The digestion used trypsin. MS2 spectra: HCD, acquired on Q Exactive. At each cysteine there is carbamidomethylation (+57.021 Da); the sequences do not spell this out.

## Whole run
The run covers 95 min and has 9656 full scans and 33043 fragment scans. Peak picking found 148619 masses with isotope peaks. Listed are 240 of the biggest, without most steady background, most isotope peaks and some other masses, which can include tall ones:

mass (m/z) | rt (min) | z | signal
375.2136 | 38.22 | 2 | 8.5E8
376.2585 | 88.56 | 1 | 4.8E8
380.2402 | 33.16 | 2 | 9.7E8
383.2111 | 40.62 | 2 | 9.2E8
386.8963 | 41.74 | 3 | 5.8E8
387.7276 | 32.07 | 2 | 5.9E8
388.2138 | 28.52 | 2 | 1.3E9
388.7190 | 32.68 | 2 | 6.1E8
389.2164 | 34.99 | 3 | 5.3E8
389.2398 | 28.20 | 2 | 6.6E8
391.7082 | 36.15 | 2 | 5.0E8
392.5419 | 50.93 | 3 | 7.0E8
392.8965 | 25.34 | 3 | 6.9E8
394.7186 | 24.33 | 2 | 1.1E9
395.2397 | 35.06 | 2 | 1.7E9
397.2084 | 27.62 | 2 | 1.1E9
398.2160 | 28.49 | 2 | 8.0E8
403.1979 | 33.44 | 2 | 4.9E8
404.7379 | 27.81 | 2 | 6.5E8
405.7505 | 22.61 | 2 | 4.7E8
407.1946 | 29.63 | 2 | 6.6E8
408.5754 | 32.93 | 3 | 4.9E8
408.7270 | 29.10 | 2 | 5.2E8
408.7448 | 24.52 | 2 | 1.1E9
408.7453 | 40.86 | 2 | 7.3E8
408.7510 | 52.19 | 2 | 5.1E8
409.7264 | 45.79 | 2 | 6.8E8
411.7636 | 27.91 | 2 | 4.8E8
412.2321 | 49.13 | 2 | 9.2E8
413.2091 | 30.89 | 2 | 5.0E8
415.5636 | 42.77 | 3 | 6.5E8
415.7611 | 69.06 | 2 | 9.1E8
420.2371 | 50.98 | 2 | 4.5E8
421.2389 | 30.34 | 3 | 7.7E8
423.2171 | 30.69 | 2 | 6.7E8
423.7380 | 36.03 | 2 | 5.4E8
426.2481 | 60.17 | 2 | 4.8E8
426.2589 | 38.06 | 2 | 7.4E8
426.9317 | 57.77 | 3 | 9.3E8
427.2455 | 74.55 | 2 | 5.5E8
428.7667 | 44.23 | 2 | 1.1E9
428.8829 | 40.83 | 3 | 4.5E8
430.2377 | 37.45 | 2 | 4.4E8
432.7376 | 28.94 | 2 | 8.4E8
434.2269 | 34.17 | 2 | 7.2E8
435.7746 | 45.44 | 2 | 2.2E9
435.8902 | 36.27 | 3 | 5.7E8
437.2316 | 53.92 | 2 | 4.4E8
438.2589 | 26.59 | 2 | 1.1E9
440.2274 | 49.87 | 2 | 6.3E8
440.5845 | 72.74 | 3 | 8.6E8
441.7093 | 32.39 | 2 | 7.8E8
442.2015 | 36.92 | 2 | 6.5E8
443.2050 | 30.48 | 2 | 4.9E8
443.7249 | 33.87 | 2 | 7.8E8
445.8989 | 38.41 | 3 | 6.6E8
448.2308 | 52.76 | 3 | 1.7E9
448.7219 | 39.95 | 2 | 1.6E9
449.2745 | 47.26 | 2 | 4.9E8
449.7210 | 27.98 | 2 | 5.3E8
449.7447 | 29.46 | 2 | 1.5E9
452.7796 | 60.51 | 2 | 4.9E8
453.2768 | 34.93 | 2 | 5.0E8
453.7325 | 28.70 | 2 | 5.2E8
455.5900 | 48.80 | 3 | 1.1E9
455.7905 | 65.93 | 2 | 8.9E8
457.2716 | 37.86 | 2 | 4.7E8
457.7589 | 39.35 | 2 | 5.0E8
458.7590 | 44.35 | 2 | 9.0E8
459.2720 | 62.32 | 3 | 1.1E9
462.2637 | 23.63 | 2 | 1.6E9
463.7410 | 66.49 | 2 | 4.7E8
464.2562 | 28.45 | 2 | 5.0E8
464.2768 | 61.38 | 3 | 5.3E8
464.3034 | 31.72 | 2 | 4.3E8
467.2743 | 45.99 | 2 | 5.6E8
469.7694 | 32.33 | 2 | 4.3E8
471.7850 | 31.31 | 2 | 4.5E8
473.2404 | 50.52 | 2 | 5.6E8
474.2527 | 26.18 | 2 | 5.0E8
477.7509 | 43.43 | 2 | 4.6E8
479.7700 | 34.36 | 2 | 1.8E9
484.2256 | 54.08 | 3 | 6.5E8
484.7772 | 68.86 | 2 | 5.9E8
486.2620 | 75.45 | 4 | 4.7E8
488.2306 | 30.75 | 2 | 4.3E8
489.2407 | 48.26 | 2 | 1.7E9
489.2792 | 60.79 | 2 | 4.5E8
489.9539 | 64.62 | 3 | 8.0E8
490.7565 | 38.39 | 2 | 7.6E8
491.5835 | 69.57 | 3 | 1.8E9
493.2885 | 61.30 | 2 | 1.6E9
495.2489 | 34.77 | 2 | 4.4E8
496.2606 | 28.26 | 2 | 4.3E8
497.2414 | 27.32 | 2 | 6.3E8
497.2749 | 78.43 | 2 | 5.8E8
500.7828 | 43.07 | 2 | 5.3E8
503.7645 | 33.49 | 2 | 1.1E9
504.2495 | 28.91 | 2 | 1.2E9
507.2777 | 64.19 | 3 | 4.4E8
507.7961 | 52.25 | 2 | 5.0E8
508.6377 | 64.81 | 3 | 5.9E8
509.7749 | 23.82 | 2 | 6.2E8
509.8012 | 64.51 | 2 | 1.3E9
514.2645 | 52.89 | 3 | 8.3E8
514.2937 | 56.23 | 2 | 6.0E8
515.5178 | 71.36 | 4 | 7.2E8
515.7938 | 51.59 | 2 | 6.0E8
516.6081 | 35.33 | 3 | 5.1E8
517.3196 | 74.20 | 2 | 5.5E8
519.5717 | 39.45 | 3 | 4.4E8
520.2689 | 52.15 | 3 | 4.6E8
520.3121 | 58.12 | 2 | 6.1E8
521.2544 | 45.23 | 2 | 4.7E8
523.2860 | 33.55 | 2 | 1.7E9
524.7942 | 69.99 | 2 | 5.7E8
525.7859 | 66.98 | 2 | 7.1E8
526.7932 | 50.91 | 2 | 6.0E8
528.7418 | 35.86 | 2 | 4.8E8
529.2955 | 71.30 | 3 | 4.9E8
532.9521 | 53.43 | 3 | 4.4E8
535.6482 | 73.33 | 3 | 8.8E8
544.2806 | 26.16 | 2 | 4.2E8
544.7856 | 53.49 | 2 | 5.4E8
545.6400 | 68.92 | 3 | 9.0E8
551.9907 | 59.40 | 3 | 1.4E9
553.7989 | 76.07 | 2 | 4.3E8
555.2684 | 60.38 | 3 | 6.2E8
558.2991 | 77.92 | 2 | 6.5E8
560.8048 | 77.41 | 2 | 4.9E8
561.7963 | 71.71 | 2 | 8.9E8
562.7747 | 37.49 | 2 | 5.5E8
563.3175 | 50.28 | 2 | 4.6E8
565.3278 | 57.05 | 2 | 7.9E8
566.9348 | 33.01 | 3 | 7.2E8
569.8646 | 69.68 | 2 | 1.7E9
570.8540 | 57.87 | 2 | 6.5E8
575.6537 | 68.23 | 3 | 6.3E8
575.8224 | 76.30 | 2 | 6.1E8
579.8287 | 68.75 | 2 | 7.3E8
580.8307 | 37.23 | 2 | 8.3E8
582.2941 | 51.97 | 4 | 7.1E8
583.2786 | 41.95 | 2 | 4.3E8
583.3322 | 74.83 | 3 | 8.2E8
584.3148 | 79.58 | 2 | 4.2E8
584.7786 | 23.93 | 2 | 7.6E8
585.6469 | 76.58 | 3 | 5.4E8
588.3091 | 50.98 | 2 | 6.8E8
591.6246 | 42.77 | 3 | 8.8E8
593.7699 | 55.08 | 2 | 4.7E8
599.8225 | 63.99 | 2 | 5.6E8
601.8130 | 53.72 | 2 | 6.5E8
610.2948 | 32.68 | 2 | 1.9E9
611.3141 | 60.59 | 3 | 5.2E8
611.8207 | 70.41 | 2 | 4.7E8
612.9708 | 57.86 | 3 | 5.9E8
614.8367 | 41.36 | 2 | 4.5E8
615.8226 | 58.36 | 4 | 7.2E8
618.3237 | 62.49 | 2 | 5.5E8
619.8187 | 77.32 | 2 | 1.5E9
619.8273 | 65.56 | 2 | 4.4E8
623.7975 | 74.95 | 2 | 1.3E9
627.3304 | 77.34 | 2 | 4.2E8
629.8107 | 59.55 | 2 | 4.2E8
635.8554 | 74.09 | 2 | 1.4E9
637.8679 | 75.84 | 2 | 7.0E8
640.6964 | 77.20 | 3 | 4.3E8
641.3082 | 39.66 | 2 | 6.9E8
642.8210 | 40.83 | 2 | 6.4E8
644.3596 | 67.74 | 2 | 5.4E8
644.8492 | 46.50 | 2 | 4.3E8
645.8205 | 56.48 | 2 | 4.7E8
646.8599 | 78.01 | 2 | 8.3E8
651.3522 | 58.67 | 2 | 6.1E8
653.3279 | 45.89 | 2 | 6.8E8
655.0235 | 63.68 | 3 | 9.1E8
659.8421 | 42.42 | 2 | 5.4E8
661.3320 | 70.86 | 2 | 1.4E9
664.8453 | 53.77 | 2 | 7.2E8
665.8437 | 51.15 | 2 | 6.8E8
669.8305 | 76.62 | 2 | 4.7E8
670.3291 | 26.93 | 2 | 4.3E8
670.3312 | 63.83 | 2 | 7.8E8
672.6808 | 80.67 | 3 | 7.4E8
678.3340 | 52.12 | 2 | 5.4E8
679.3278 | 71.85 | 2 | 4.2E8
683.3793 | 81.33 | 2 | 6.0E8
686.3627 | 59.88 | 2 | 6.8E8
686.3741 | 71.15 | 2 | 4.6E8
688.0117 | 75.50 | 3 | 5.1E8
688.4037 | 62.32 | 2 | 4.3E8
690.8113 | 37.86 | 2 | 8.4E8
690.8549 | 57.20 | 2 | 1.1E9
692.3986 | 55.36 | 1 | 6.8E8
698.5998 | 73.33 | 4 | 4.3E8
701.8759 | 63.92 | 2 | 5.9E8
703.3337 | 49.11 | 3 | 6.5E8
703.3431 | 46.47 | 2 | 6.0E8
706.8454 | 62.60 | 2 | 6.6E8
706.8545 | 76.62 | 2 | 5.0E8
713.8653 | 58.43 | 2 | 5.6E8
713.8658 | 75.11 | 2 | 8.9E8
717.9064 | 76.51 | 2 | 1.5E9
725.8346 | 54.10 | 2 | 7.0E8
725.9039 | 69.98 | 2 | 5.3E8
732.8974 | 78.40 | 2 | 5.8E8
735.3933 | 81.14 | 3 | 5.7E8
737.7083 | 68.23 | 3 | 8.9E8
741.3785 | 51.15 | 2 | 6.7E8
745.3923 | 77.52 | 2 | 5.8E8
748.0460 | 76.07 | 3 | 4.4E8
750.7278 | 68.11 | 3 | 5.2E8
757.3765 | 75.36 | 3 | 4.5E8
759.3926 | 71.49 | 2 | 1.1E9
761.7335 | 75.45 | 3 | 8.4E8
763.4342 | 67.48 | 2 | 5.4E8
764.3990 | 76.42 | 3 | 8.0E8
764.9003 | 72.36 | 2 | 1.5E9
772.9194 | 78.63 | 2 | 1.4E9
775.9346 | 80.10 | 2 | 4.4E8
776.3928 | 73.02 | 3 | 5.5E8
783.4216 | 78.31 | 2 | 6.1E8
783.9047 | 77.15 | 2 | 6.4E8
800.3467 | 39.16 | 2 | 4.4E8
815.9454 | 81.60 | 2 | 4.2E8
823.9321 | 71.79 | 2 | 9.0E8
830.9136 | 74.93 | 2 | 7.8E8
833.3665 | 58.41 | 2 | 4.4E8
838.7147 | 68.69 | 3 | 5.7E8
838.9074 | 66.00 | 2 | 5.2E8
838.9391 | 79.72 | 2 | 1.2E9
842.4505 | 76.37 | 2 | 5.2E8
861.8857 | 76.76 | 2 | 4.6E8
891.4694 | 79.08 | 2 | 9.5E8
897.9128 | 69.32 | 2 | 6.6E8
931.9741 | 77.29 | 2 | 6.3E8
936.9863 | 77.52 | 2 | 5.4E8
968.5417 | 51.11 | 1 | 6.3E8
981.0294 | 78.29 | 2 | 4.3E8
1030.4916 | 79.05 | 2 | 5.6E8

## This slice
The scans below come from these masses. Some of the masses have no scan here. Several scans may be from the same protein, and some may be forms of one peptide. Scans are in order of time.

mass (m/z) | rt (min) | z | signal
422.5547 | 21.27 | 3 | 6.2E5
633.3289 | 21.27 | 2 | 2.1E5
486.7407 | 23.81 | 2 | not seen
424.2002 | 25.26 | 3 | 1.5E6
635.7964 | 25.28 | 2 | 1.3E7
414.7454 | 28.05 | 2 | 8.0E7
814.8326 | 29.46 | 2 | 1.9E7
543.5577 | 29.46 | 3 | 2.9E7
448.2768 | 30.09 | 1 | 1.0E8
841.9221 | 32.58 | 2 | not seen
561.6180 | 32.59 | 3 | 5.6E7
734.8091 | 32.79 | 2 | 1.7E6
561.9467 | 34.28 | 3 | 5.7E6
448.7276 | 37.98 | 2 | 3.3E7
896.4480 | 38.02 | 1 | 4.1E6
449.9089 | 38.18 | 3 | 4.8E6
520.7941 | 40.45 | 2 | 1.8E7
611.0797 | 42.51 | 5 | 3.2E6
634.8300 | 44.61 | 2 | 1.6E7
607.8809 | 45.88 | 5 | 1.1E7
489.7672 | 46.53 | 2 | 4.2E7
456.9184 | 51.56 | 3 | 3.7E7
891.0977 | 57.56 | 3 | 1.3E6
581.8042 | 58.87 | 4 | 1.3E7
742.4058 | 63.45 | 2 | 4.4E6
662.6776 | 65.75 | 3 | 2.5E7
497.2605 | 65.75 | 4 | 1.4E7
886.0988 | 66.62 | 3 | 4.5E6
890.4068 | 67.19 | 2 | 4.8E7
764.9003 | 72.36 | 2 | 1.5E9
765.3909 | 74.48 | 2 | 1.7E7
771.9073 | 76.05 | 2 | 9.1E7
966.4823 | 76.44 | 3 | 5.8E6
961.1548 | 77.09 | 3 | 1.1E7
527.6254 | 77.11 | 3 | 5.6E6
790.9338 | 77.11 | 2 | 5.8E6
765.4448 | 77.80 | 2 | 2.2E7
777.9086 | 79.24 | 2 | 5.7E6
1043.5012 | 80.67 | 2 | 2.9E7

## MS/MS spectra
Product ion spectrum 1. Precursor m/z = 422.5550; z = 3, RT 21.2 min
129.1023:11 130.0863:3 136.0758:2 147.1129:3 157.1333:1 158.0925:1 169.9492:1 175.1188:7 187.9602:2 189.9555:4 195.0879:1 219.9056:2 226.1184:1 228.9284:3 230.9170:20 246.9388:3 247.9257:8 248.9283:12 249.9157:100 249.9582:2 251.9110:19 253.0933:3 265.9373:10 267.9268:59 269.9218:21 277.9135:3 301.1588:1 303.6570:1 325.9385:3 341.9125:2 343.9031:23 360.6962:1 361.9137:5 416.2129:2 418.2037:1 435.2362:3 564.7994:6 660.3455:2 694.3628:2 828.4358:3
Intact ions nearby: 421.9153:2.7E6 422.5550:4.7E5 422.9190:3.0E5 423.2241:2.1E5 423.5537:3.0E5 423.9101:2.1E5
Matched peaks: 175.1188 (y1 +R); 435.2362 (y3 +PY); 660.3455 (y5 +PQ); 828.4358 (y7 +PA); 564.7994 (y10 2+ +GSR); 195.0879 (b2 +HG); 303.6570 (b6 2+); 416.2129 (b8 2+ +PQ); 158.0925 (y1-NH3); 418.2037 (y3-NH3); 136.0758 (immonium Y)
Assignment: HGSRPAPQPYR
Match probability: 0.90

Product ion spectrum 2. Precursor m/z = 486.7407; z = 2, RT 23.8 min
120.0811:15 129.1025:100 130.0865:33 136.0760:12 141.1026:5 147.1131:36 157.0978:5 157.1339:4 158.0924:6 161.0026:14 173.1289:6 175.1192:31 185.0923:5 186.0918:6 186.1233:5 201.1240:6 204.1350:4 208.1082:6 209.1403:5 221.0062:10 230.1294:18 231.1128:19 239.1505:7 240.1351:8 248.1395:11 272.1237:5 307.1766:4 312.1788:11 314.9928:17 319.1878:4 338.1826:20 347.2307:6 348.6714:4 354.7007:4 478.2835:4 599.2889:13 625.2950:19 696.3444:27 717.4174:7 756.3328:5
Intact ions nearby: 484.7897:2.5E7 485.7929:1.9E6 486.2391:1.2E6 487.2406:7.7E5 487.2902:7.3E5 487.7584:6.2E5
Matched peaks: 175.1192 (y1 +R); 312.1788 (y2 +H); 599.2889 (y5 +SAE); 696.3444 (y6 +P); 348.6714 (y6 2+); 158.0924 (y1-NH3); 248.1395 (a2); 120.0811 (immonium F)
Assignment: QFPSAEHR as its M+1 isotope
Match probability: 0.95

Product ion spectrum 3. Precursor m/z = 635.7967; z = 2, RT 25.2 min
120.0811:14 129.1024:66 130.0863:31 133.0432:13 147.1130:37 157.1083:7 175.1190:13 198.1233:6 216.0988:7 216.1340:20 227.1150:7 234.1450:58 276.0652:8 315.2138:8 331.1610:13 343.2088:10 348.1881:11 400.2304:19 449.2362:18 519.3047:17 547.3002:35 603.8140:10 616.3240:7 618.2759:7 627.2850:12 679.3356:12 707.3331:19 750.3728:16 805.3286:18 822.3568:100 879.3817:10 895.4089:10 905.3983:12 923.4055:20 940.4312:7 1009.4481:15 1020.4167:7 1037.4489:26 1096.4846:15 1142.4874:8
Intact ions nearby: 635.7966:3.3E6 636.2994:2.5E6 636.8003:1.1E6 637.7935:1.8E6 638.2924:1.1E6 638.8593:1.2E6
Matched peaks: 147.1130 (y1 +K); 234.1450 (y2 +S); 348.1881 (y3 +N); 449.2362 (y4 +T); 343.2088 (b3 +RSV); 400.2304 (b4 +G); 547.3002 (b5 +F); 707.3331 (b6 +C); 822.3568 (b7 +D); 923.4055 (b8 +T); 1037.4489 (b9 +N); 129.1024 (y1-H2O); 130.0863 (y1-NH3); 216.1340 (y2-H2O); 331.1610 (y3-NH3); 1009.4481 (y9-H2O); 1096.4846 (y10-H2O); 227.1150 (b2-NH3); 805.3286 (b7-NH3); 905.3983 (b8-H2O); 1020.4167 (b9-NH3); 315.2138 (a3); 519.3047 (a5); 679.3356 (a6); 895.4089 (a8); 627.2850 (precursor-NH3 2+); 216.0988 (internal TN); 276.0652 (internal CD); 120.0811 (immonium F); 133.0432 (immonium C(cam))
Assignment: RSVGFCDTNSK
Match probability: 0.99

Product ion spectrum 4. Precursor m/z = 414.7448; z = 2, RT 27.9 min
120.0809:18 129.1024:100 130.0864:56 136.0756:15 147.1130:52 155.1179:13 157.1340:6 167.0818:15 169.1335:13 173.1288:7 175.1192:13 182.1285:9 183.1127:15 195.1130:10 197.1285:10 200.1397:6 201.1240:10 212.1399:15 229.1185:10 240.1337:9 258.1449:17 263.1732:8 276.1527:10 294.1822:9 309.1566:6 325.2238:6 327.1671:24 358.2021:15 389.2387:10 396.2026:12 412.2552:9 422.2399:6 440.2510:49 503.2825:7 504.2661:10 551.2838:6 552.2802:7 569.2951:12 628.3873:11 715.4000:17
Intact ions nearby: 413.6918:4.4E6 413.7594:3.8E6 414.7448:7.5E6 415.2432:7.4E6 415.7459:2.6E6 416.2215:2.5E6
Matched peaks: 147.1130 (y1 +K); 276.1527 (y2 +E); 389.2387 (y3 +I); 715.4000 (y6 +TPQ); 358.2021 (y6 2+); 440.2510 (b4); 129.1024 (y1-H2O); 130.0864 (y1-NH3); 258.1449 (y2-H2O); 197.1285 (b2-H2O); 294.1822 (b3-H2O); 422.2399 (b4-H2O); 412.2552 (a4); 309.1566 (internal TPQ-H2O); 327.1671 (internal TPQ)
Assignment: ITPQIEK
Match probability: 0.70
Lower-ranked matches: none of these (0.30)

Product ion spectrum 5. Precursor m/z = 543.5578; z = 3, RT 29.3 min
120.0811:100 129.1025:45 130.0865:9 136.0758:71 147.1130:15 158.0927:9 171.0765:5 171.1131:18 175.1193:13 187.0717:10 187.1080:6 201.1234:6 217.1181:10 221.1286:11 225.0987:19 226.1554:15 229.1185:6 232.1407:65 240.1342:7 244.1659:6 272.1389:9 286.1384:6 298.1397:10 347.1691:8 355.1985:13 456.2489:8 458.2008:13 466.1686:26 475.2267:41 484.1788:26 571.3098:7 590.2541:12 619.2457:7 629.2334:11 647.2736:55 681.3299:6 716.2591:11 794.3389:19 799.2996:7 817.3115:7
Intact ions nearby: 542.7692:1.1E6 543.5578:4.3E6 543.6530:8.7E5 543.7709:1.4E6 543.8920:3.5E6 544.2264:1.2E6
Matched peaks: 175.1193 (y1 +R); 232.1407 (y2 +G); 347.1691 (y3 +N[+0.9840]); 475.2267 (y4 +Q); 590.2541 (y5 +D); 647.2736 (y6 +G); 794.3389 (y7 +F); 225.0987 (b2 +HS); 484.1788 (b5 +DGS); 158.0927 (y1-NH3); 458.2008 (y4-NH3); 466.1686 (b5-H2O); 629.2334 (b6-H2O); 716.2591 (b7-H2O); 817.3115 (b8-H2O); 120.0811 (immonium F); 136.0758 (immonium Y)
Assignment: HSDGSYSTFGDQN[+0.9840]GR
Match probability: 0.99

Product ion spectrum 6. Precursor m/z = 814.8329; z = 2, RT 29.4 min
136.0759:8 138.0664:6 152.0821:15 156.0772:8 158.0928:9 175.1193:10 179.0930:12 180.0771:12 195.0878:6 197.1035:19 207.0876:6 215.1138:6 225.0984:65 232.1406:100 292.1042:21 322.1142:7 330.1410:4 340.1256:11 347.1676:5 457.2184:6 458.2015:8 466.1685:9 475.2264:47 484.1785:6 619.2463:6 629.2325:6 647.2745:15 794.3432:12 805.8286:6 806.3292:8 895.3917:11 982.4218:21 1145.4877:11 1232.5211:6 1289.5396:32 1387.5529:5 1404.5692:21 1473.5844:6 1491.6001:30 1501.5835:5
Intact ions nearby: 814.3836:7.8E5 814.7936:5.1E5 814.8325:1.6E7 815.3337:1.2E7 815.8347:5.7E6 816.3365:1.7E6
The same neutral mass as scan 5, in a different charge state and at about the same time. The peaks in common include scan 5's b2, b5, y1, y2, y3, y4, y6 and y7.
Matched peaks: 175.1193 (y1 +R); 232.1406 (y2 +G); 347.1676 (y3 +N[+0.9840]); 475.2264 (y4 +Q); 647.2745 (y6 +GD); 794.3432 (y7 +F); 895.3917 (y8 +T); 982.4218 (y9 +S); 1145.4877 (y10 +Y); 1232.5211 (y11 +S); 1289.5396 (y12 +G); 1404.5692 (y13 +D); 1491.6001 (y14 +S); 225.0984 (b2 +HS); 340.1256 (b3 +D); 484.1785 (b5 +GS); 158.0928 (y1-NH3); 215.1138 (y2-NH3); 330.1410 (y3-NH3); 457.2184 (y4-H2O); 458.2015 (y4-NH3); 1387.5529 (y13-NH3); 1473.5844 (y14-H2O); 207.0876 (b2-H2O); 322.1142 (b3-H2O); 466.1685 (b5-H2O); 629.2325 (b6-H2O); 197.1035 (a2); 805.8286 (precursor-H2O 2+); 136.0759 (immonium Y); 806.3292 (precursor-H2O 2+ iso1)
Assignment: HSDGSYSTFGDQN[+0.9840]GR
Match probability: 0.99

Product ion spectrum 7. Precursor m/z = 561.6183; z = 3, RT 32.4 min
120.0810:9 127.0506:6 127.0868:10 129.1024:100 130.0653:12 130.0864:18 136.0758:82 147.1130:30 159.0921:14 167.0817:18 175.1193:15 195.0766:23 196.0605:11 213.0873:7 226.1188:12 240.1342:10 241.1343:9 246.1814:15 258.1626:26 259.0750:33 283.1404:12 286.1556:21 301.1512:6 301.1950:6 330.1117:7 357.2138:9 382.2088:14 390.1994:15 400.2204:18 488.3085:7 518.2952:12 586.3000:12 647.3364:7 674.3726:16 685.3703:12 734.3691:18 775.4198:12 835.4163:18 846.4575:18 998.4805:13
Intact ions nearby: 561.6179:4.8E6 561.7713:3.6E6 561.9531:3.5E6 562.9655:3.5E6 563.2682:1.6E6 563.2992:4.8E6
Matched peaks: 147.1130 (y1 +K); 390.1994 (y3 +NE); 518.2952 (y4 +K); 647.3364 (y5 +E); 734.3691 (y6 +S); 835.4163 (y7 +T); 998.4805 (y8 +Y); 301.1512 (b3 +GDK); 400.2204 (b4 +V); 586.3000 (b5 +W); 685.3703 (b6 +V); 129.1024 (y1-H2O); 130.0864 (y1-NH3); 283.1404 (b3-H2O); 382.2088 (b4-H2O); 258.1626 (internal VW-CO); 286.1556 (internal VW); 136.0758 (immonium Y); 159.0921 (immonium W)
Assignment: GDKVWVYTSEKNEK
Match probability: 0.99

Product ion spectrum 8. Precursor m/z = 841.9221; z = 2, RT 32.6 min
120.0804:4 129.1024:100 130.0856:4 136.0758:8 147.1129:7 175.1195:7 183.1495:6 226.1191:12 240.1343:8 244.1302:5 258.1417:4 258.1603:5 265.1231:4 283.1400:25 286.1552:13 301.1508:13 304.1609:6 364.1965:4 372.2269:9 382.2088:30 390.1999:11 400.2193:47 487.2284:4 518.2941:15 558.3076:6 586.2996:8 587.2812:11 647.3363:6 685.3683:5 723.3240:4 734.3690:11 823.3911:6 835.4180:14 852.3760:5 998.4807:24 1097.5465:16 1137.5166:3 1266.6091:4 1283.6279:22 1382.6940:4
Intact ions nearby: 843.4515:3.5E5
Same neutral mass as scan 7, at another charge and at about the same time. Shared peaks include scan 7's b6, y1, y3, y4, y5, y6, y7 and y8.
Matched peaks: 147.1129 (y1 +K); 390.1999 (y3 +NE); 518.2941 (y4 +K); 647.3363 (y5 +E); 734.3690 (y6 +S); 835.4180 (y7 +T); 998.4807 (y8 +Y); 1097.5465 (y9 +V); 1283.6279 (y10 +W); 1382.6940 (y11 +V); 301.1508 (b3 +GDK); 400.2193 (b4 +V); 586.2996 (b5 +W); 685.3683 (b6 +V); 129.1024 (y1-H2O); 130.0856 (y1-NH3); 258.1417 (y2-H2O); 1266.6091 (y10-NH3); 283.1400 (b3-H2O); 382.2088 (b4-H2O); 372.2269 (a4); 558.3076 (a5); 244.1302 (internal DK); 258.1603 (internal VW-CO); 286.1552 (internal VW); 136.0758 (immonium Y)
Assignment: GDKVWVYTSEKNEK
Match probability: 0.99

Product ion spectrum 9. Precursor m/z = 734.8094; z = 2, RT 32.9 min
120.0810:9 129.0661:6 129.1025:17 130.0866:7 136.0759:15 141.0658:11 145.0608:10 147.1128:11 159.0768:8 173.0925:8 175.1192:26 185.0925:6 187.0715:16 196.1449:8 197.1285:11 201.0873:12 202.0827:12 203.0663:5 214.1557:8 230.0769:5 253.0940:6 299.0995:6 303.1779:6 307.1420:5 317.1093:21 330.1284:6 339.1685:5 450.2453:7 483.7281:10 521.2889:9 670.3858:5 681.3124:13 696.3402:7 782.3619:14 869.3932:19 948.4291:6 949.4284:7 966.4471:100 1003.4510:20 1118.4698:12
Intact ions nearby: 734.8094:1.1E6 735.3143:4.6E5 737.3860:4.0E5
Matched peaks: 175.1192 (y1 +R); 303.1779 (y2 +Q); 450.2453 (y3 +F); 521.2889 (y4 +A); 681.3124 (y5 +C); 782.3619 (y6 +T); 869.3932 (y7 +S); 966.4471 (y8 +P); 483.7281 (y8 2+); 187.0715 (b2 +AD); 948.4291 (y8-H2O); 949.4284 (y8-NH3); 159.0768 (a2); 145.0608 (internal SG); 185.0925 (internal PS); 202.0827 (internal SGG); 203.0663 (internal DS); 230.0769 (internal GGD); 317.1093 (internal DSGG); 120.0810 (immonium F)
Assignment: ADSGGDPSTCAFQR
Match probability: 0.99

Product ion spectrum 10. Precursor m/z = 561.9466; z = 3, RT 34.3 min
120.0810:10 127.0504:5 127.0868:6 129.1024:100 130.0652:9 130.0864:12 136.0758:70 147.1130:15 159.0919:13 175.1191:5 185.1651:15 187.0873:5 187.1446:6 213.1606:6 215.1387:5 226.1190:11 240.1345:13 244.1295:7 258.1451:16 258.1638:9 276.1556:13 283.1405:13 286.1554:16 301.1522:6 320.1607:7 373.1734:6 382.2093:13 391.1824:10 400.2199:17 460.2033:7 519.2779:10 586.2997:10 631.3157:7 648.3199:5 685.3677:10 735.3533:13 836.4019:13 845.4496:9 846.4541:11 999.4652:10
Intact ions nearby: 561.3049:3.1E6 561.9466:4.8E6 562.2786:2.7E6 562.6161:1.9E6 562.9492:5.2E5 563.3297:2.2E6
Against scan 7, this peptide measures about 0.98 Da heavier. Shared peaks include that scan's b3, b4, b5, b6 and y1. Moved by the same mass: that scan's y3 to 391.1824, y4 to 519.2779, y5 to 648.3199, y6 to 735.3533, y7 to 836.4019.
Matched peaks: 147.1130 (y1 +K); 276.1556 (y2 +E); 391.1824 (y3 +N[+0.9840]); 519.2779 (y4 +K); 648.3199 (y5 +E); 735.3533 (y6 +S); 836.4019 (y7 +T); 999.4652 (y8 +Y); 301.1522 (b3 +GDK); 400.2199 (b4 +V); 586.2997 (b5 +W); 685.3677 (b6 +V); 129.1024 (y1-H2O); 130.0864 (y1-NH3); 258.1451 (y2-H2O); 373.1734 (y3-H2O); 187.0873 (y3-H2O 2+); 283.1405 (b3-H2O); 382.2093 (b4-H2O); 244.1295 (internal DK); 286.1554 (internal VW); 460.2033 (internal SEKN[+0.9840]); 136.0758 (immonium Y); 159.0919 (immonium W)
Assignment: GDKVWVYTSEKN[+0.9840]EK
Match probability: 0.99

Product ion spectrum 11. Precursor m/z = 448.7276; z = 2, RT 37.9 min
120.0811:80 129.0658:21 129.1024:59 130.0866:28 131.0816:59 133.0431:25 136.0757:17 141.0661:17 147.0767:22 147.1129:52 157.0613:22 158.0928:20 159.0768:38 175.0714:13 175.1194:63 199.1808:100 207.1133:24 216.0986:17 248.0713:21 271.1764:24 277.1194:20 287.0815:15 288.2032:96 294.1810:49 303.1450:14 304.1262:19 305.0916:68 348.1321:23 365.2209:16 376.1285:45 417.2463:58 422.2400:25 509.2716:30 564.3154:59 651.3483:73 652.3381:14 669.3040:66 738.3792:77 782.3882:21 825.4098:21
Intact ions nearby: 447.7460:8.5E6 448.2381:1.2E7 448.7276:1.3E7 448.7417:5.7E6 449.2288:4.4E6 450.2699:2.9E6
Matched peaks: 175.1194 (y1 +R); 288.2032 (y2 +L); 417.2463 (y3 +E); 564.3154 (y4 +F); 651.3483 (y5 +S); 738.3792 (y6 +S); 825.4098 (y7 +S); 159.0768 (b2 +AS); 158.0928 (y1-NH3); 271.1764 (y2-NH3); 141.0661 (b2-H2O); 131.0816 (a2); 147.0767 (internal SS-CO); 157.0613 (internal SS-H2O); 175.0714 (internal SS); 277.1194 (internal FE); 120.0811 (immonium F)
Assignment: ASSSFELR
Match probability: 0.99
Likely also present: IICSGAFK [z=2] - 147.1129 (y1); 294.1810 (y2); 365.2209 (y3); 422.2400 (y4); 509.2716 (y5); 669.3040 (y6); 782.3882 (y7)

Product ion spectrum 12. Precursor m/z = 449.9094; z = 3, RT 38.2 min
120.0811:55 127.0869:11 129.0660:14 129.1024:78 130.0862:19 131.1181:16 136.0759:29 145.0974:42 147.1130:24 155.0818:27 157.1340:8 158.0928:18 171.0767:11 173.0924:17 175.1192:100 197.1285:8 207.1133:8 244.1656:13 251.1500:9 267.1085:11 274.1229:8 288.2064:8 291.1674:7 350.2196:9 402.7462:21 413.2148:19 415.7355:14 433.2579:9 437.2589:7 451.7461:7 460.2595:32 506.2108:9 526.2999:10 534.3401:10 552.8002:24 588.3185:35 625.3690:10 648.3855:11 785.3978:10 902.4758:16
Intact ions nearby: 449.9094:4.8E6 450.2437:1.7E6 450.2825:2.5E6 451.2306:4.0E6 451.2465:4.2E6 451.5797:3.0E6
Matched peaks: 175.1192 (y1 +R); 534.3401 (y4 +FLV); 648.3855 (y5 +N); 402.7462 (y6 2+ +R); 460.2595 (y7 2+ +N[+0.9840]); 552.8002 (y9 2+ +GQ); 588.3185 (y10 2+ +A); 173.0924 (b2 +AT); 158.0928 (y1-NH3); 451.7461 (y7-NH3 2+); 155.0818 (b2-H2O); 145.0974 (a2); 129.0660 (internal AG); 120.0811 (immonium F)
Assignment: ATAGQN[+0.9840]RNFLVR
Match probability: 0.98

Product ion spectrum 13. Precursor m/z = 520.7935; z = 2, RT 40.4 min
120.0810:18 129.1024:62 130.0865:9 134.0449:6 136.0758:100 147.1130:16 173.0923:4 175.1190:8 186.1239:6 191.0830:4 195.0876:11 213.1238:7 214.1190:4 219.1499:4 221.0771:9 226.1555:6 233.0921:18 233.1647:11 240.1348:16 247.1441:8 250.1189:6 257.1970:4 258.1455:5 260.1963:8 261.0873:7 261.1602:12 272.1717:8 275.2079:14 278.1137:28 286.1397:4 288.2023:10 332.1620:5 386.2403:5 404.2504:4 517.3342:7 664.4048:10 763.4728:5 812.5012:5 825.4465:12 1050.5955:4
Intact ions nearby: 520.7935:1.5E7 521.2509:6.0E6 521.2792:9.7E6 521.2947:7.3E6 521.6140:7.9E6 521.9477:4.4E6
Matched peaks: 147.1130 (y1 +K); 275.2079 (y2 +K); 404.2504 (y3 +E); 517.3342 (y4 +L); 664.4048 (y5 +F); 763.4728 (y6 +V); 278.1137 (b2 +YN); 129.1024 (y1-H2O); 130.0865 (y1-NH3); 257.1970 (y2-H2O); 386.2403 (y3-H2O); 261.0873 (b2-NH3); 250.1189 (a2); 186.1239 (internal NV-CO); 214.1190 (internal NV); 219.1499 (internal VF-CO); 233.1647 (internal FL-CO); 240.1348 (internal EK-H2O); 247.1441 (internal VF); 258.1455 (internal EK); 261.1602 (internal FL); 120.0810 (immonium F); 136.0758 (immonium Y)
Assignment: YNVFLEKK
Match probability: 0.99

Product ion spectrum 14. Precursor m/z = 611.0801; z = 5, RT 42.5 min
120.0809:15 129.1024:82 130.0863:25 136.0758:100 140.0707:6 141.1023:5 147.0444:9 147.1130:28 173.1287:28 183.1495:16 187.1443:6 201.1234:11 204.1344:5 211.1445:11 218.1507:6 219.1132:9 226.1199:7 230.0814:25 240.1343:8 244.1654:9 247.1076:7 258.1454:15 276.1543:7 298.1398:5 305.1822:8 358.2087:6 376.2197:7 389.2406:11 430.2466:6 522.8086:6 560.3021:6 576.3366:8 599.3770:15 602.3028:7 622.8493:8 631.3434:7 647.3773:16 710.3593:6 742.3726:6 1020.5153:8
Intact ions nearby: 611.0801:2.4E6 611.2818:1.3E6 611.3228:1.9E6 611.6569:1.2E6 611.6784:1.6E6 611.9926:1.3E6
Matched peaks: 147.1130 (y1 +K); 276.1543 (y2 +E); 389.2406 (y3 +L); 599.3770 (y5 +PI); 710.3593 (y11 2+); 129.1024 (y1-H2O); 130.0863 (y1-NH3); 258.1454 (y2-H2O); 1020.5153 (y17-H2O 2+); 247.1076 (b2-CH4SO); 136.0758 (immonium Y)
Assignment: YM[+15.9949]CEHQETISSHLKECCDKPILEK
Match probability: 0.60
Lower-ranked matches: none of these (0.40)

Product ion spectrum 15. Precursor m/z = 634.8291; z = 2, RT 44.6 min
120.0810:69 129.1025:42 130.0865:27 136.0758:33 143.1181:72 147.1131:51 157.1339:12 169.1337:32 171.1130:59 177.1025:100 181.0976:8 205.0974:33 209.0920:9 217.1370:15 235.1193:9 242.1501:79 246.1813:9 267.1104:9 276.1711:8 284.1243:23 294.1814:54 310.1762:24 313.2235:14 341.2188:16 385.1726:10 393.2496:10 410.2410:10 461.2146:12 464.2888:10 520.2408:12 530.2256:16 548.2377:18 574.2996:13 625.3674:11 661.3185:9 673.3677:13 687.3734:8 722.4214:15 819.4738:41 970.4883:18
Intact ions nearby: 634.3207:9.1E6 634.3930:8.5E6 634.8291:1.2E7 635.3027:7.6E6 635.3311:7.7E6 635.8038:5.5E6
Matched peaks: 147.1131 (y1 +K); 310.1762 (y2 +Y); 687.3734 (y5 +TYI); 970.4883 (y8 +PGE); 171.1130 (b2 +AV); 129.1025 (y1-H2O); 130.0865 (y1-NH3); 143.1181 (a2); 284.1243 (internal PGE); 385.1726 (internal PGET); 548.2377 (internal PGETY); 661.3185 (internal PGETYI); 136.0758 (immonium Y)
Assignment: AVQPGETYIYK
Match probability: 0.99

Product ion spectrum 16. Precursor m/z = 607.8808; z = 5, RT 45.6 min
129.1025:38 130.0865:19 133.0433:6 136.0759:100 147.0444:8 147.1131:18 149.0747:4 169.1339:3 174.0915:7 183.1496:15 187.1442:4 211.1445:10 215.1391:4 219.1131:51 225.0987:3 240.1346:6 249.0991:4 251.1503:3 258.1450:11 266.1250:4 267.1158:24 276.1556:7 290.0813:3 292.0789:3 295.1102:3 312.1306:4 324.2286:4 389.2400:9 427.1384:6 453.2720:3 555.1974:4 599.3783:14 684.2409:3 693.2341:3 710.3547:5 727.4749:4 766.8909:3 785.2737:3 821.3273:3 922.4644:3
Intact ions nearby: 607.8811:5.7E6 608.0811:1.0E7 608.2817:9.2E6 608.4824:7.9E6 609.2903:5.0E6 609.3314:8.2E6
Matched peaks: 147.1131 (y1 +K); 276.1556 (y2 +E); 389.2400 (y3 +L); 599.3783 (y5 +PI); 727.4749 (y6 +K); 710.3547 (y11 2+); 766.8909 (y12 2+ +L); 922.4644 (y15 2+ +SSH); 295.1102 (b2 +YM); 129.1025 (y1-H2O); 130.0865 (y1-NH3); 258.1450 (y2-H2O); 267.1158 (a2); 183.1496 (internal PI-CO); 187.1442 (internal TI-CO); 211.1445 (internal PI); 215.1391 (internal TI); 225.0987 (internal SH); 251.1503 (internal HL); 266.1250 (internal HQ); 290.0813 (internal CE); 292.0789 (internal MC); 312.1306 (internal SSH); 324.2286 (internal PIL); 427.1384 (internal CEH); 453.2720 (internal PILE); 555.1974 (internal CEHQ); 133.0433 (immonium C(cam)); 136.0759 (immonium Y)
Assignment: YMCEHQETISSHLKECCDKPILEK
Match probability: 0.90

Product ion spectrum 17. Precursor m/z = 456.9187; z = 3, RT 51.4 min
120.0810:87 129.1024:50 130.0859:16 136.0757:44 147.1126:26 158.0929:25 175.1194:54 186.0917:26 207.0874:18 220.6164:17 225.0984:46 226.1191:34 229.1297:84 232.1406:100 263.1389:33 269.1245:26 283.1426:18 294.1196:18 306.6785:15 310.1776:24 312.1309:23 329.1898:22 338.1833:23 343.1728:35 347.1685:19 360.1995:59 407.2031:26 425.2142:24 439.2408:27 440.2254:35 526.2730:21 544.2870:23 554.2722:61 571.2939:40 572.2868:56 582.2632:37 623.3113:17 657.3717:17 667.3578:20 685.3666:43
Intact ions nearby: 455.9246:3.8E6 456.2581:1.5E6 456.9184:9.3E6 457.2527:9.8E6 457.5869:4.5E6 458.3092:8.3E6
Matched peaks: 175.1194 (y1 +R); 232.1406 (y2 +G); 360.1995 (y3 +Q); 229.1297 (y4 2+ +P); 571.2939 (y5 +N); 338.1833 (b3 +LSH); 425.2142 (b4 +S); 572.2868 (b5 +F); 685.3666 (b6 +L); 158.0929 (y1-NH3); 343.1728 (y3-NH3); 439.2408 (y4-H2O); 440.2254 (y4-NH3); 220.6164 (y4-NH3 2+); 407.2031 (b4-H2O); 554.2722 (b5-H2O); 667.3578 (b6-H2O); 544.2870 (a5); 657.3717 (a6); 207.0874 (internal SH-H2O); 225.0984 (internal SH); 226.1191 (internal PQ); 283.1426 (internal PQG); 294.1196 (internal SHS-H2O); 312.1309 (internal SHS); 120.0810 (immonium F)
Assignment: LSHSFLLNPQGR
Match probability: 0.99

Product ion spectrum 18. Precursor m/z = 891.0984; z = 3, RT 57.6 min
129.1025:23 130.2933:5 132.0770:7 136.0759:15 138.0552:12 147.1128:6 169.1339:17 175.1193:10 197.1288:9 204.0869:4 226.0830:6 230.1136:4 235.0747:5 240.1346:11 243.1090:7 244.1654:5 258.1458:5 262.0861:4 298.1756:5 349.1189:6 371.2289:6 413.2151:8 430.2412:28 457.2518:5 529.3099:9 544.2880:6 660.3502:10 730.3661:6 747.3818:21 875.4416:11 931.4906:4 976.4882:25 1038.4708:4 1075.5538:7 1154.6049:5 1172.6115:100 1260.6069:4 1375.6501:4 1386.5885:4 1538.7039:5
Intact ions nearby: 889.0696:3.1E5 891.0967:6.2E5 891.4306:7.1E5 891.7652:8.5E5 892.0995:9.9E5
Matched peaks: 175.1193 (y1 +R); 430.2412 (y4 +PSA); 529.3099 (y5 +V); 660.3502 (y6 +M); 747.3818 (y7 +S); 875.4416 (y8 +Q); 976.4882 (y9 +T); 1075.5538 (y10 +V); 1172.6115 (y11 +P); 258.1458 (b2 +EK); 371.2289 (b3 +L); 1038.4708 (b9); 1386.5885 (b12 +SM[+15.9949]N); 413.2151 (y4-NH3); 1154.6049 (y11-H2O); 240.1346 (b2-H2O); 169.1339 (internal PV-CO); 197.1288 (internal PV); 230.1136 (internal TQ); 235.0747 (internal SM[+15.9949]); 262.0861 (internal M[+15.9949]N); 298.1756 (internal PVT); 349.1189 (internal SM[+15.9949]N); 136.0759 (immonium Y)
Assignment: EKLSDSSYQSM[+15.9949]NIPVTQSMVPSAR
Match probability: 0.99

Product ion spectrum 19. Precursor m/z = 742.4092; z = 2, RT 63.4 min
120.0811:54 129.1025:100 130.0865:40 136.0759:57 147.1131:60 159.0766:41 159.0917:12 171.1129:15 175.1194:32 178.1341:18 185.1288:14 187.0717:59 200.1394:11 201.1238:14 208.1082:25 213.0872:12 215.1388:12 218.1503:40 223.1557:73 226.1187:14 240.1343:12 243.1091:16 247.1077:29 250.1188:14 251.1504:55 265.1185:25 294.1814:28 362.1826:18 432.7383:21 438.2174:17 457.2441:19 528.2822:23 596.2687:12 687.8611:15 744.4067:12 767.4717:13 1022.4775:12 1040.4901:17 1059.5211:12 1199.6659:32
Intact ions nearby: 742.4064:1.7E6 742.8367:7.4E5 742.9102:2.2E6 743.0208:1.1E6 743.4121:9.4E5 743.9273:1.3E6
Matched peaks: 147.1131 (y1 +K); 218.1503 (y2 +A); 251.1504 (b2 +HL); 596.2687 (b5 +EDT); 1040.4901 (b9); 129.1025 (y1-H2O); 130.0865 (y1-NH3); 200.1394 (y2-H2O); 201.1238 (y2-NH3); 362.1826 (b3-H2O); 1022.4775 (b9-H2O); 223.1557 (a2)
Assignment: HLEDTLTTELIAK
Match probability: 0.90

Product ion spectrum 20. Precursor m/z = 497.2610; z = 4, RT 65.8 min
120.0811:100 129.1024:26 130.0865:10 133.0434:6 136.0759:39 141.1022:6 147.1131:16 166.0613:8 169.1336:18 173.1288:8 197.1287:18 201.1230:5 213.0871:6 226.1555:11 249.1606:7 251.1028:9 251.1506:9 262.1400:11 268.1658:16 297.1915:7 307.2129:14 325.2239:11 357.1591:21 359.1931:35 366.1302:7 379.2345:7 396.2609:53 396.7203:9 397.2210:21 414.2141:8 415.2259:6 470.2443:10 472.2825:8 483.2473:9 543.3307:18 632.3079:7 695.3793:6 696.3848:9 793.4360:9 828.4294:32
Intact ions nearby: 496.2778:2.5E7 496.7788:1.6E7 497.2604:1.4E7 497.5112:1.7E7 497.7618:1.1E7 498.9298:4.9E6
Matched peaks: 147.1131 (y1 +K); 262.1400 (y2 +D); 359.1931 (y3 +P); 632.3079 (y5 +CL); 828.4294 (y7 +PV); 483.2473 (y8 2+ +H); 226.1555 (b2 +KP); 325.2239 (b3 +V); 396.2609 (b4 +A); 543.3307 (b5 +F); 129.1024 (y1-H2O); 130.0865 (y1-NH3); 307.2129 (b3-H2O); 379.2345 (b4-NH3); 169.1336 (internal PV-CO); 197.1287 (internal PV); 213.0871 (internal PD); 251.1506 (internal IH); 268.1658 (internal PVA); 357.1591 (internal PVC); 366.1302 (internal SDY); 414.2141 (internal YIH); 470.2443 (internal PVCL); 120.0811 (immonium F); 133.0434 (immonium C(cam)); 136.0759 (immonium Y)
Assignment: KPVAFSDYIHPVCLPDK
Match probability: 0.99

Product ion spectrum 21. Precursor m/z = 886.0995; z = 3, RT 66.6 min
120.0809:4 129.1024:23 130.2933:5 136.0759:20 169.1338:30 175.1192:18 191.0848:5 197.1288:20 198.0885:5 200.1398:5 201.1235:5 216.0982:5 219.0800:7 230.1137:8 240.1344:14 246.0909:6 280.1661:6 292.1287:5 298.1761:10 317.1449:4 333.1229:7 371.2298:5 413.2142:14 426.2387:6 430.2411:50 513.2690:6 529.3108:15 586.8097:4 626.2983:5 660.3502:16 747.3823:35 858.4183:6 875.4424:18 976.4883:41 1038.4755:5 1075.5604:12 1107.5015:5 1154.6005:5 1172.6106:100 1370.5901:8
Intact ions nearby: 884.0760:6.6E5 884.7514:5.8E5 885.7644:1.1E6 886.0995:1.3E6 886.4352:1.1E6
Matched peaks: 175.1192 (y1 +R); 430.2411 (y4 +PSA); 529.3108 (y5 +V); 660.3502 (y6 +M); 747.3823 (y7 +S); 875.4424 (y8 +Q); 976.4883 (y9 +T); 1075.5604 (y10 +V); 1172.6106 (y11 +P); 586.8097 (y11 2+); 371.2298 (b3 +EKL); 1038.4755 (b9); 1370.5901 (b12 +SMN); 413.2142 (y4-NH3); 858.4183 (y8-NH3); 1154.6005 (y11-H2O); 240.1344 (b2-H2O); 1107.5015 (b10-H2O); 169.1338 (internal PV-CO); 191.0848 (internal SM-CO); 197.1288 (internal PV); 198.0885 (internal QS-H2O); 201.1235 (internal LS); 216.0982 (internal QS); 219.0800 (internal SM); 230.1137 (internal TQ); 246.0909 (internal MN); 280.1661 (internal PVT-H2O); 292.1287 (internal YQ); 298.1761 (internal PVT); 317.1449 (internal TQS); 333.1229 (internal SMN); 426.2387 (internal PVTQ); 513.2690 (internal PVTQS); 136.0759 (immonium Y)
Assignment: EKLSDSSYQSMNIPVTQSMVPSAR as its M+1 isotope
Match probability: 0.99

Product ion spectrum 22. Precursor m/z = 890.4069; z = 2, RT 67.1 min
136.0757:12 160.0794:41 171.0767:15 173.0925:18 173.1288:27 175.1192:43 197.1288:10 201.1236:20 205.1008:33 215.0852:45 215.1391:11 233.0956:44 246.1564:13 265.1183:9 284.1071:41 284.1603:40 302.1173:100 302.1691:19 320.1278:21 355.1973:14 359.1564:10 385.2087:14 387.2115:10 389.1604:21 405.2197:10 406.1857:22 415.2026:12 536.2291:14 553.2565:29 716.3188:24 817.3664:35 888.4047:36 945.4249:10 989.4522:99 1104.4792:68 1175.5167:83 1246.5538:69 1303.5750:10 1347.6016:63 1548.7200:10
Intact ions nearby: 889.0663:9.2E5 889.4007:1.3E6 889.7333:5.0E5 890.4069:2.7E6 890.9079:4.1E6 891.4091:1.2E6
Matched peaks: 175.1192 (y1 +R); 246.1564 (y2 +A); 406.1857 (y3 +C); 553.2565 (y4 +F); 716.3188 (y5 +Y); 817.3664 (y6 +T); 888.4047 (y7 +A); 989.4522 (y8 +T); 1104.4792 (y9 +D); 1175.5167 (y10 +A); 1246.5538 (y11 +A); 1347.6016 (y12 +T); 233.0956 (b2 +MT); 320.1278 (b3 +S); 389.1604 (y3-NH3); 536.2291 (y4-NH3); 215.0852 (b2-H2O); 302.1173 (b3-H2O); 415.2026 (b4-H2O); 205.1008 (a2); 173.0925 (internal TA); 173.1288 (internal SL-CO); 197.1288 (internal LT-H2O); 201.1236 (internal SL); 215.1391 (internal LT); 265.1183 (internal TY); 284.1603 (internal TSL-H2O); 302.1691 (internal TSL); 359.1564 (internal TAAD); 136.0757 (immonium Y)
Assignment: MTSLTAADTATYFCAR
Match probability: 0.99

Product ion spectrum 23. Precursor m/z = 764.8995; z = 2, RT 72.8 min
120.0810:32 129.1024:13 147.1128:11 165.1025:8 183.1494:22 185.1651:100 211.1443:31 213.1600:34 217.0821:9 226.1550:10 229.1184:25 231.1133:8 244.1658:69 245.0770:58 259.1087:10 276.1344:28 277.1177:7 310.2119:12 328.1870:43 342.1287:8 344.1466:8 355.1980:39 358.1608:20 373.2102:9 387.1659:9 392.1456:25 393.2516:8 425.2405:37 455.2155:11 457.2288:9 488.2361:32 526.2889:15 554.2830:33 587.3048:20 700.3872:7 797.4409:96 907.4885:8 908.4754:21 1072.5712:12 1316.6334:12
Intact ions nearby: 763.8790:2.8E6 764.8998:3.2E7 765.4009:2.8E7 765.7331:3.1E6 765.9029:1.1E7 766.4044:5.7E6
Matched peaks: 147.1128 (y1 +K); 244.1658 (y2 +P); 373.2102 (y3 +E); 488.2361 (y4 +D); 587.3048 (y5 +V); 700.3872 (y6 +L); 797.4409 (y7 +P); 1072.5712 (y9 +FQ); 1316.6334 (y11 +DE); 213.1600 (b2 +VL); 328.1870 (b3 +D); 457.2288 (b4 +E); 129.1024 (y1-H2O); 226.1550 (y2-H2O); 355.1980 (y3-H2O); 907.4885 (y8-H2O); 908.4754 (y8-NH3); 185.1651 (a2); 183.1494 (internal PL-CO); 211.1443 (internal PL); 217.0821 (internal DE-CO); 229.1184 (internal LD); 245.0770 (internal DE); 259.1087 (internal EF-H2O); 276.1344 (internal FQ); 277.1177 (internal EF); 310.2119 (internal PLV); 342.1287 (internal DEP); 344.1466 (internal VDE); 358.1608 (internal LDE); 392.1456 (internal DEF); 425.2405 (internal PLVD); 554.2830 (internal PLVDE); 120.0810 (immonium F)
Assignment: VLDEFQPLVDEPK
Match probability: 0.99

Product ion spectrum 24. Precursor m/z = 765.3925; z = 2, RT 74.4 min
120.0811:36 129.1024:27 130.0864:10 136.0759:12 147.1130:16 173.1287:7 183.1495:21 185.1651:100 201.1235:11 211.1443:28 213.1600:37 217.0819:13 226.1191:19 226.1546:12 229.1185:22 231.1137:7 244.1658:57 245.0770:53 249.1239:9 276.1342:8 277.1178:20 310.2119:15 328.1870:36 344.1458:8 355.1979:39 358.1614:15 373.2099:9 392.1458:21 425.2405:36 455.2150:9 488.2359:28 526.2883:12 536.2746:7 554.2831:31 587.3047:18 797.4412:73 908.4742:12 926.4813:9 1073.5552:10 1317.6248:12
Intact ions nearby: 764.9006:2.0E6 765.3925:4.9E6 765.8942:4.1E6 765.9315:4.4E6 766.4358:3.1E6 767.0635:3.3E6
Compared with scan 23, the neutral mass is about 0.99 Da heavier. Shared peaks include that scan's b2, b3, y1, y2, y3, y4, y5 and y7. Moved by the same mass: that scan's y9 to 1073.5552, y11 to 1317.6248.
Matched peaks: 147.1130 (y1 +K); 244.1658 (y2 +P); 373.2099 (y3 +E); 488.2359 (y4 +D); 587.3047 (y5 +V); 797.4412 (y7 +PL); 926.4813 (y8 +Q[+0.9840]); 1073.5552 (y9 +F); 1317.6248 (y11 +DE); 213.1600 (b2 +VL); 328.1870 (b3 +D); 129.1024 (y1-H2O); 130.0864 (y1-NH3); 226.1546 (y2-H2O); 355.1979 (y3-H2O); 908.4742 (y8-H2O); 185.1651 (a2); 183.1495 (internal PL-CO); 201.1235 (internal LD-CO); 211.1443 (internal PL); 217.0819 (internal DE-CO); 229.1185 (internal LD); 245.0770 (internal DE); 249.1239 (internal EF-CO); 277.1178 (internal EF); 310.2119 (internal PLV); 344.1458 (internal VDE); 358.1614 (internal LDE); 392.1458 (internal DEF); 425.2405 (internal PLVD); 554.2831 (internal PLVDE); 120.0811 (immonium F)
Assignment: VLDEFQ[+0.9840]PLVDEPK
Match probability: 0.99

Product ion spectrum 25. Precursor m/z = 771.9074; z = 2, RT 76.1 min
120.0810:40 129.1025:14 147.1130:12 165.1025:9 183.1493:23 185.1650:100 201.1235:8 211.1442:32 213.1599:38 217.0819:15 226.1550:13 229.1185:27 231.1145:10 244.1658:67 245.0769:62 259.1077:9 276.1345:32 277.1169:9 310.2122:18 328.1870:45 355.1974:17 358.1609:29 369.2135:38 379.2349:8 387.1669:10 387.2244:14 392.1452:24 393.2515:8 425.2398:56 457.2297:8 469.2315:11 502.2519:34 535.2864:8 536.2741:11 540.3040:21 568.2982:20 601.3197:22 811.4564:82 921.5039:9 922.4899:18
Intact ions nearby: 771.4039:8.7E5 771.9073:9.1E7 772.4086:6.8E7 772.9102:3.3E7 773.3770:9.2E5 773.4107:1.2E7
Against scan 23, this peptide measures about 14.02 Da heavier. Shared peaks include scan 23's b2, b3, b4, y1 and y2. Shifted by that mass: that scan's y3 to 387.2244, y4 to 502.2519, y5 to 601.3197, y7 to 811.4564.
Matched peaks: 147.1130 (y1 +K); 244.1658 (y2 +P); 387.2244 (y3 +E[+14.0157]); 502.2519 (y4 +D); 601.3197 (y5 +V); 811.4564 (y7 +PL); 213.1599 (b2 +VL); 328.1870 (b3 +D); 457.2297 (b4 +E); 129.1025 (y1-H2O); 226.1550 (y2-H2O); 369.2135 (y3-H2O); 921.5039 (y8-H2O); 922.4899 (y8-NH3); 535.2864 (y9-NH3 2+); 185.1650 (a2); 183.1493 (internal PL-CO); 201.1235 (internal LD-CO); 211.1442 (internal PL); 217.0819 (internal DE-CO); 229.1185 (internal LD); 245.0769 (internal DE); 259.1077 (internal EF-H2O); 276.1345 (internal FQ); 277.1169 (internal EF); 310.2122 (internal PLV); 358.1609 (internal LDE); 392.1452 (internal DEF); 425.2398 (internal PLVD); 568.2982 (internal PLVDE[+14.0157]); 120.0810 (immonium F)
Assignment: VLDEFQPLVDE[+14.0157]PK
Match probability: 0.90

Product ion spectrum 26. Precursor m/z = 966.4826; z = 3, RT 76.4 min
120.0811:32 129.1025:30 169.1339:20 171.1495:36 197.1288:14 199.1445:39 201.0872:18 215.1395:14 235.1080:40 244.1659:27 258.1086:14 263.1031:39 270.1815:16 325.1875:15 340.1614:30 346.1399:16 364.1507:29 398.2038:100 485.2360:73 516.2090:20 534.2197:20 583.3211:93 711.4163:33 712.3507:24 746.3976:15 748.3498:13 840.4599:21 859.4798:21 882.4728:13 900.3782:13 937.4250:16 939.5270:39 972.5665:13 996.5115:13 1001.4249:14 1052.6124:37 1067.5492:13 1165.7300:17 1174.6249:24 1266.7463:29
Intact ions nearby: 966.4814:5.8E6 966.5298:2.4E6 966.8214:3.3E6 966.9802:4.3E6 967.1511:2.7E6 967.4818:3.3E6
Matched peaks: 900.3782 (y7); 1001.4249 (y8 +T); 746.3976 (b7); 859.4798 (b8 +L); 972.5665 (b9 +I); 1174.6249 (b11 +SD); 129.1025 (y1-H2O); 534.2197 (y4-H2O); 937.4250 (y8-CH4SO)
Assignment: NIHGPLNLISDPVQGIEVTGQYEM[+15.9949]EK
Match probability: 0.60
Lower-ranked matches: none of these (0.40)

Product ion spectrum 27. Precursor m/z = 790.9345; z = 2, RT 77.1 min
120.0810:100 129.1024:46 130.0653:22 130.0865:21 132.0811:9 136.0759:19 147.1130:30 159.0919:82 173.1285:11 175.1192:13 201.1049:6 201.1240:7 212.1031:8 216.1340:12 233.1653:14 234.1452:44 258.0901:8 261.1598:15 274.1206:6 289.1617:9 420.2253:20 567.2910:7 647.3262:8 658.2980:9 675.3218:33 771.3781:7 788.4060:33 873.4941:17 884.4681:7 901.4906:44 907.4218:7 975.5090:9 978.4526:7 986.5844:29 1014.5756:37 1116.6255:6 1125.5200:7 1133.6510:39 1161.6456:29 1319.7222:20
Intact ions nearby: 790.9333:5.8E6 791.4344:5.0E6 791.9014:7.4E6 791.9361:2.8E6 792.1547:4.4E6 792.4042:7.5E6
Matched peaks: 147.1130 (y1 +K); 234.1452 (y2 +S); 420.2253 (y3 +W); 567.2910 (y4 +F); 675.3218 (b5); 788.4060 (b6 +I); 901.4906 (b7 +L); 1014.5756 (b8 +L); 1161.6456 (b9 +F); 129.1024 (y1-H2O); 130.0865 (y1-NH3); 216.1340 (y2-H2O); 658.2980 (b5-NH3); 771.3781 (b6-NH3); 884.4681 (b7-NH3); 647.3262 (a5); 873.4941 (a7); 986.5844 (a8); 1133.6510 (a9); 233.1653 (internal LF-CO); 261.1598 (internal LF); 274.1206 (internal WS); 120.0810 (immonium F); 159.0919 (immonium W)
Assignment: RQFNEILLFWSK
Match probability: 0.99

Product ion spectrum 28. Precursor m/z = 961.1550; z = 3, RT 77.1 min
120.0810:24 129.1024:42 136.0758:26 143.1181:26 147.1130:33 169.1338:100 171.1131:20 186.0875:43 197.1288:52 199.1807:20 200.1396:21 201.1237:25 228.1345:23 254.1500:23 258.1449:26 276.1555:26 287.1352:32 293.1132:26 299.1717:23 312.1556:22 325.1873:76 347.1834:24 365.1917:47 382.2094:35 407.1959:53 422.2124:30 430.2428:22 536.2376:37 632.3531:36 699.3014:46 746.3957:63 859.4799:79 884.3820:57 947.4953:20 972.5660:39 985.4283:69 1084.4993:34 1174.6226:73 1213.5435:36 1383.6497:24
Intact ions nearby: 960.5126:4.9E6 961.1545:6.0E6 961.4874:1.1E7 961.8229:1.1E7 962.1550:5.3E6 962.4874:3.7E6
Matched peaks: 147.1130 (y1 +K); 276.1555 (y2 +E); 407.1959 (y3 +M); 536.2376 (y4 +E); 699.3014 (y5 +Y); 884.3820 (y7 +GQ); 985.4283 (y8 +T); 1084.4993 (y9 +V); 1213.5435 (y10 +E); 1383.6497 (y12 +GI); 228.1345 (b2 +NI); 365.1917 (b3 +H); 422.2124 (b4 +G); 632.3531 (b6 +PL); 746.3957 (b7 +N); 859.4799 (b8 +L); 430.2428 (b8 2+); 972.5660 (b9 +I); 1174.6226 (b11 +SD); 129.1024 (y1-H2O); 258.1449 (y2-H2O); 347.1834 (b3-H2O); 200.1396 (a2); 143.1181 (internal GI-CO); 169.1338 (internal PV-CO); 171.1131 (internal GI); 186.0875 (internal QG); 197.1288 (internal PV); 201.1237 (internal IS); 287.1352 (internal TGQ); 293.1132 (internal YE); 299.1717 (internal QGI); 312.1556 (internal DPV); 325.1873 (internal PLN); 382.2094 (internal GPLN); 136.0758 (immonium Y)
Assignment: NIHGPLNLISDPVQGIEVTGQYEMEK
Match probability: 0.99

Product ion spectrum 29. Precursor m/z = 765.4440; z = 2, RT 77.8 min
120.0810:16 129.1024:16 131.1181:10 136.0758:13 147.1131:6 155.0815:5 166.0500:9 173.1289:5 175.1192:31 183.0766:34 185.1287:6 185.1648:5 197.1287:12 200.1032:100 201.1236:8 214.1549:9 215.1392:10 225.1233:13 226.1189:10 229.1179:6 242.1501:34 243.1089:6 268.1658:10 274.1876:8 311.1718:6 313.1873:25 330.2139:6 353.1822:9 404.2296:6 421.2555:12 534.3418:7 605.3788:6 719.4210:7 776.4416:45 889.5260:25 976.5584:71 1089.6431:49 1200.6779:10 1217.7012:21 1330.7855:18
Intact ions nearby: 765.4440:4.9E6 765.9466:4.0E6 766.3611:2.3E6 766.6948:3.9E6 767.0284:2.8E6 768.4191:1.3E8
Matched peaks: 175.1192 (y1 +R); 274.1876 (y2 +V); 421.2555 (y3 +F); 534.3418 (y4 +L); 605.3788 (y5 +A); 719.4210 (y6 +N); 776.4416 (y7 +G); 889.5260 (y8 +L); 976.5584 (y9 +S); 1089.6431 (y10 +L); 1217.7012 (y11 +Q); 1330.7855 (y12 +L); 200.1032 (b2 +AQ); 313.1873 (b3 +L); 404.2296 (y3-NH3); 1200.6779 (y11-NH3); 183.0766 (b2-NH3); 173.1289 (internal LS-CO); 185.1287 (internal AL); 201.1236 (internal LS); 214.1549 (internal QL-CO); 242.1501 (internal QL); 243.1089 (internal GNA); 120.0810 (immonium F)
Assignment: AQLQLSLGNALFVR
Match probability: 0.99

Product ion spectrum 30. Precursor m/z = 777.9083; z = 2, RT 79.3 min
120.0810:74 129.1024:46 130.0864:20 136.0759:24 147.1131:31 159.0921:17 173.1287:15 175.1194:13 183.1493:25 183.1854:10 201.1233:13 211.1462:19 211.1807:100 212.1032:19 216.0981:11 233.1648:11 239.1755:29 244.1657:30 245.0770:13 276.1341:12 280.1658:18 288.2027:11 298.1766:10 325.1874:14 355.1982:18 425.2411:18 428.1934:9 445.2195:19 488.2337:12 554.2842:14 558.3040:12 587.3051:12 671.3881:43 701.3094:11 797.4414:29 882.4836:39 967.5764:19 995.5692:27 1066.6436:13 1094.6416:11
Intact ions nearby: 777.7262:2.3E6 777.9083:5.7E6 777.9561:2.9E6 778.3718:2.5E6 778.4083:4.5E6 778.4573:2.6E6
Relative to scan 23, this peptide measures about 26.02 Da heavier. The peaks in common include that scan's y1, y2, y4, y5 and y7. Shifted by that mass: that scan's b2 to 239.1755.
Matched peaks: 147.1131 (y1 +K); 244.1657 (y2 +P); 488.2337 (y4 +DE); 587.3051 (y5 +V); 797.4414 (y7 +PL); 239.1755 (b2 +[+26.0157]-VL); 129.1024 (y1-H2O); 130.0864 (y1-NH3); 355.1982 (y3-H2O); 211.1807 (a2); 425.2411 (internal PLVD); 554.2842 (internal PLVDE); 120.0810 (immonium F)
Assignment: [+26.0157]-VLDEFQPLVDEPK
Match probability: 0.85
Lower-ranked matches: none of these (0.15)

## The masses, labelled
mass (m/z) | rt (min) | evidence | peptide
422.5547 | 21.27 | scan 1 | HGSRPAPQPYR
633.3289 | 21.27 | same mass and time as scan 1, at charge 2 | HGSRPAPQPYR
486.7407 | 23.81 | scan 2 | QFPSAEHR as its M+1 isotope
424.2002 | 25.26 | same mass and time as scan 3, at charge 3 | RSVGFCDTNSK
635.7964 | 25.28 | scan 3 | RSVGFCDTNSK
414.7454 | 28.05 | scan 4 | ITPQIEK (uncertain)
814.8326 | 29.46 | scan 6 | HSDGSYSTFGDQN[+0.9840]GR
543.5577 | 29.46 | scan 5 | HSDGSYSTFGDQN[+0.9840]GR
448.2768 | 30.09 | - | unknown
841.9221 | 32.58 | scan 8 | GDKVWVYTSEKNEK
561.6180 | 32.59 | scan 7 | GDKVWVYTSEKNEK
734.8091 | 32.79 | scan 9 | ADSGGDPSTCAFQR
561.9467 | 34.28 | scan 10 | GDKVWVYTSEKN[+0.9840]EK
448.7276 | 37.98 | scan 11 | ASSSFELR
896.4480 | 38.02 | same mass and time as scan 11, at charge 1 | ASSSFELR
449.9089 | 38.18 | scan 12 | ATAGQN[+0.9840]RNFLVR
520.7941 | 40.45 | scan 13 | YNVFLEKK
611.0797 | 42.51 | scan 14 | YM[+15.9949]CEHQETISSHLKECCDKPILEK (uncertain)
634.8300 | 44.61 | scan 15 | AVQPGETYIYK
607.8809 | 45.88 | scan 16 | YMCEHQETISSHLKECCDKPILEK
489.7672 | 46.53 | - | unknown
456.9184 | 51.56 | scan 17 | LSHSFLLNPQGR
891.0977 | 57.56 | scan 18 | EKLSDSSYQSM[+15.9949]NIPVTQSMVPSAR
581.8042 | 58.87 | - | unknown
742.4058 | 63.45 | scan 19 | HLEDTLTTELIAK
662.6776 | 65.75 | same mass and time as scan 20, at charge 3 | KPVAFSDYIHPVCLPDK
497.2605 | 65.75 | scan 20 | KPVAFSDYIHPVCLPDK
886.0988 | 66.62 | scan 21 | EKLSDSSYQSMNIPVTQSMVPSAR as its M+1 isotope
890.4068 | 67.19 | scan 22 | MTSLTAADTATYFCAR
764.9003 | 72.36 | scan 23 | VLDEFQPLVDEPK
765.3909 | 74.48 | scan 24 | VLDEFQ[+0.9840]PLVDEPK
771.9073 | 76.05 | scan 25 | VLDEFQPLVDE[+14.0157]PK
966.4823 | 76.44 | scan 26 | NIHGPLNLISDPVQGIEVTGQYEM[+15.9949]EK (uncertain)
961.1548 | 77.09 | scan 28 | NIHGPLNLISDPVQGIEVTGQYEMEK
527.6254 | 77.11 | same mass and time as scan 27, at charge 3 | RQFNEILLFWSK
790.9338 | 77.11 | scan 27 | RQFNEILLFWSK
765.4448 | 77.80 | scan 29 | AQLQLSLGNALFVR
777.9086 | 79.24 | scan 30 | [+26.0157]-VLDEFQPLVDEPK
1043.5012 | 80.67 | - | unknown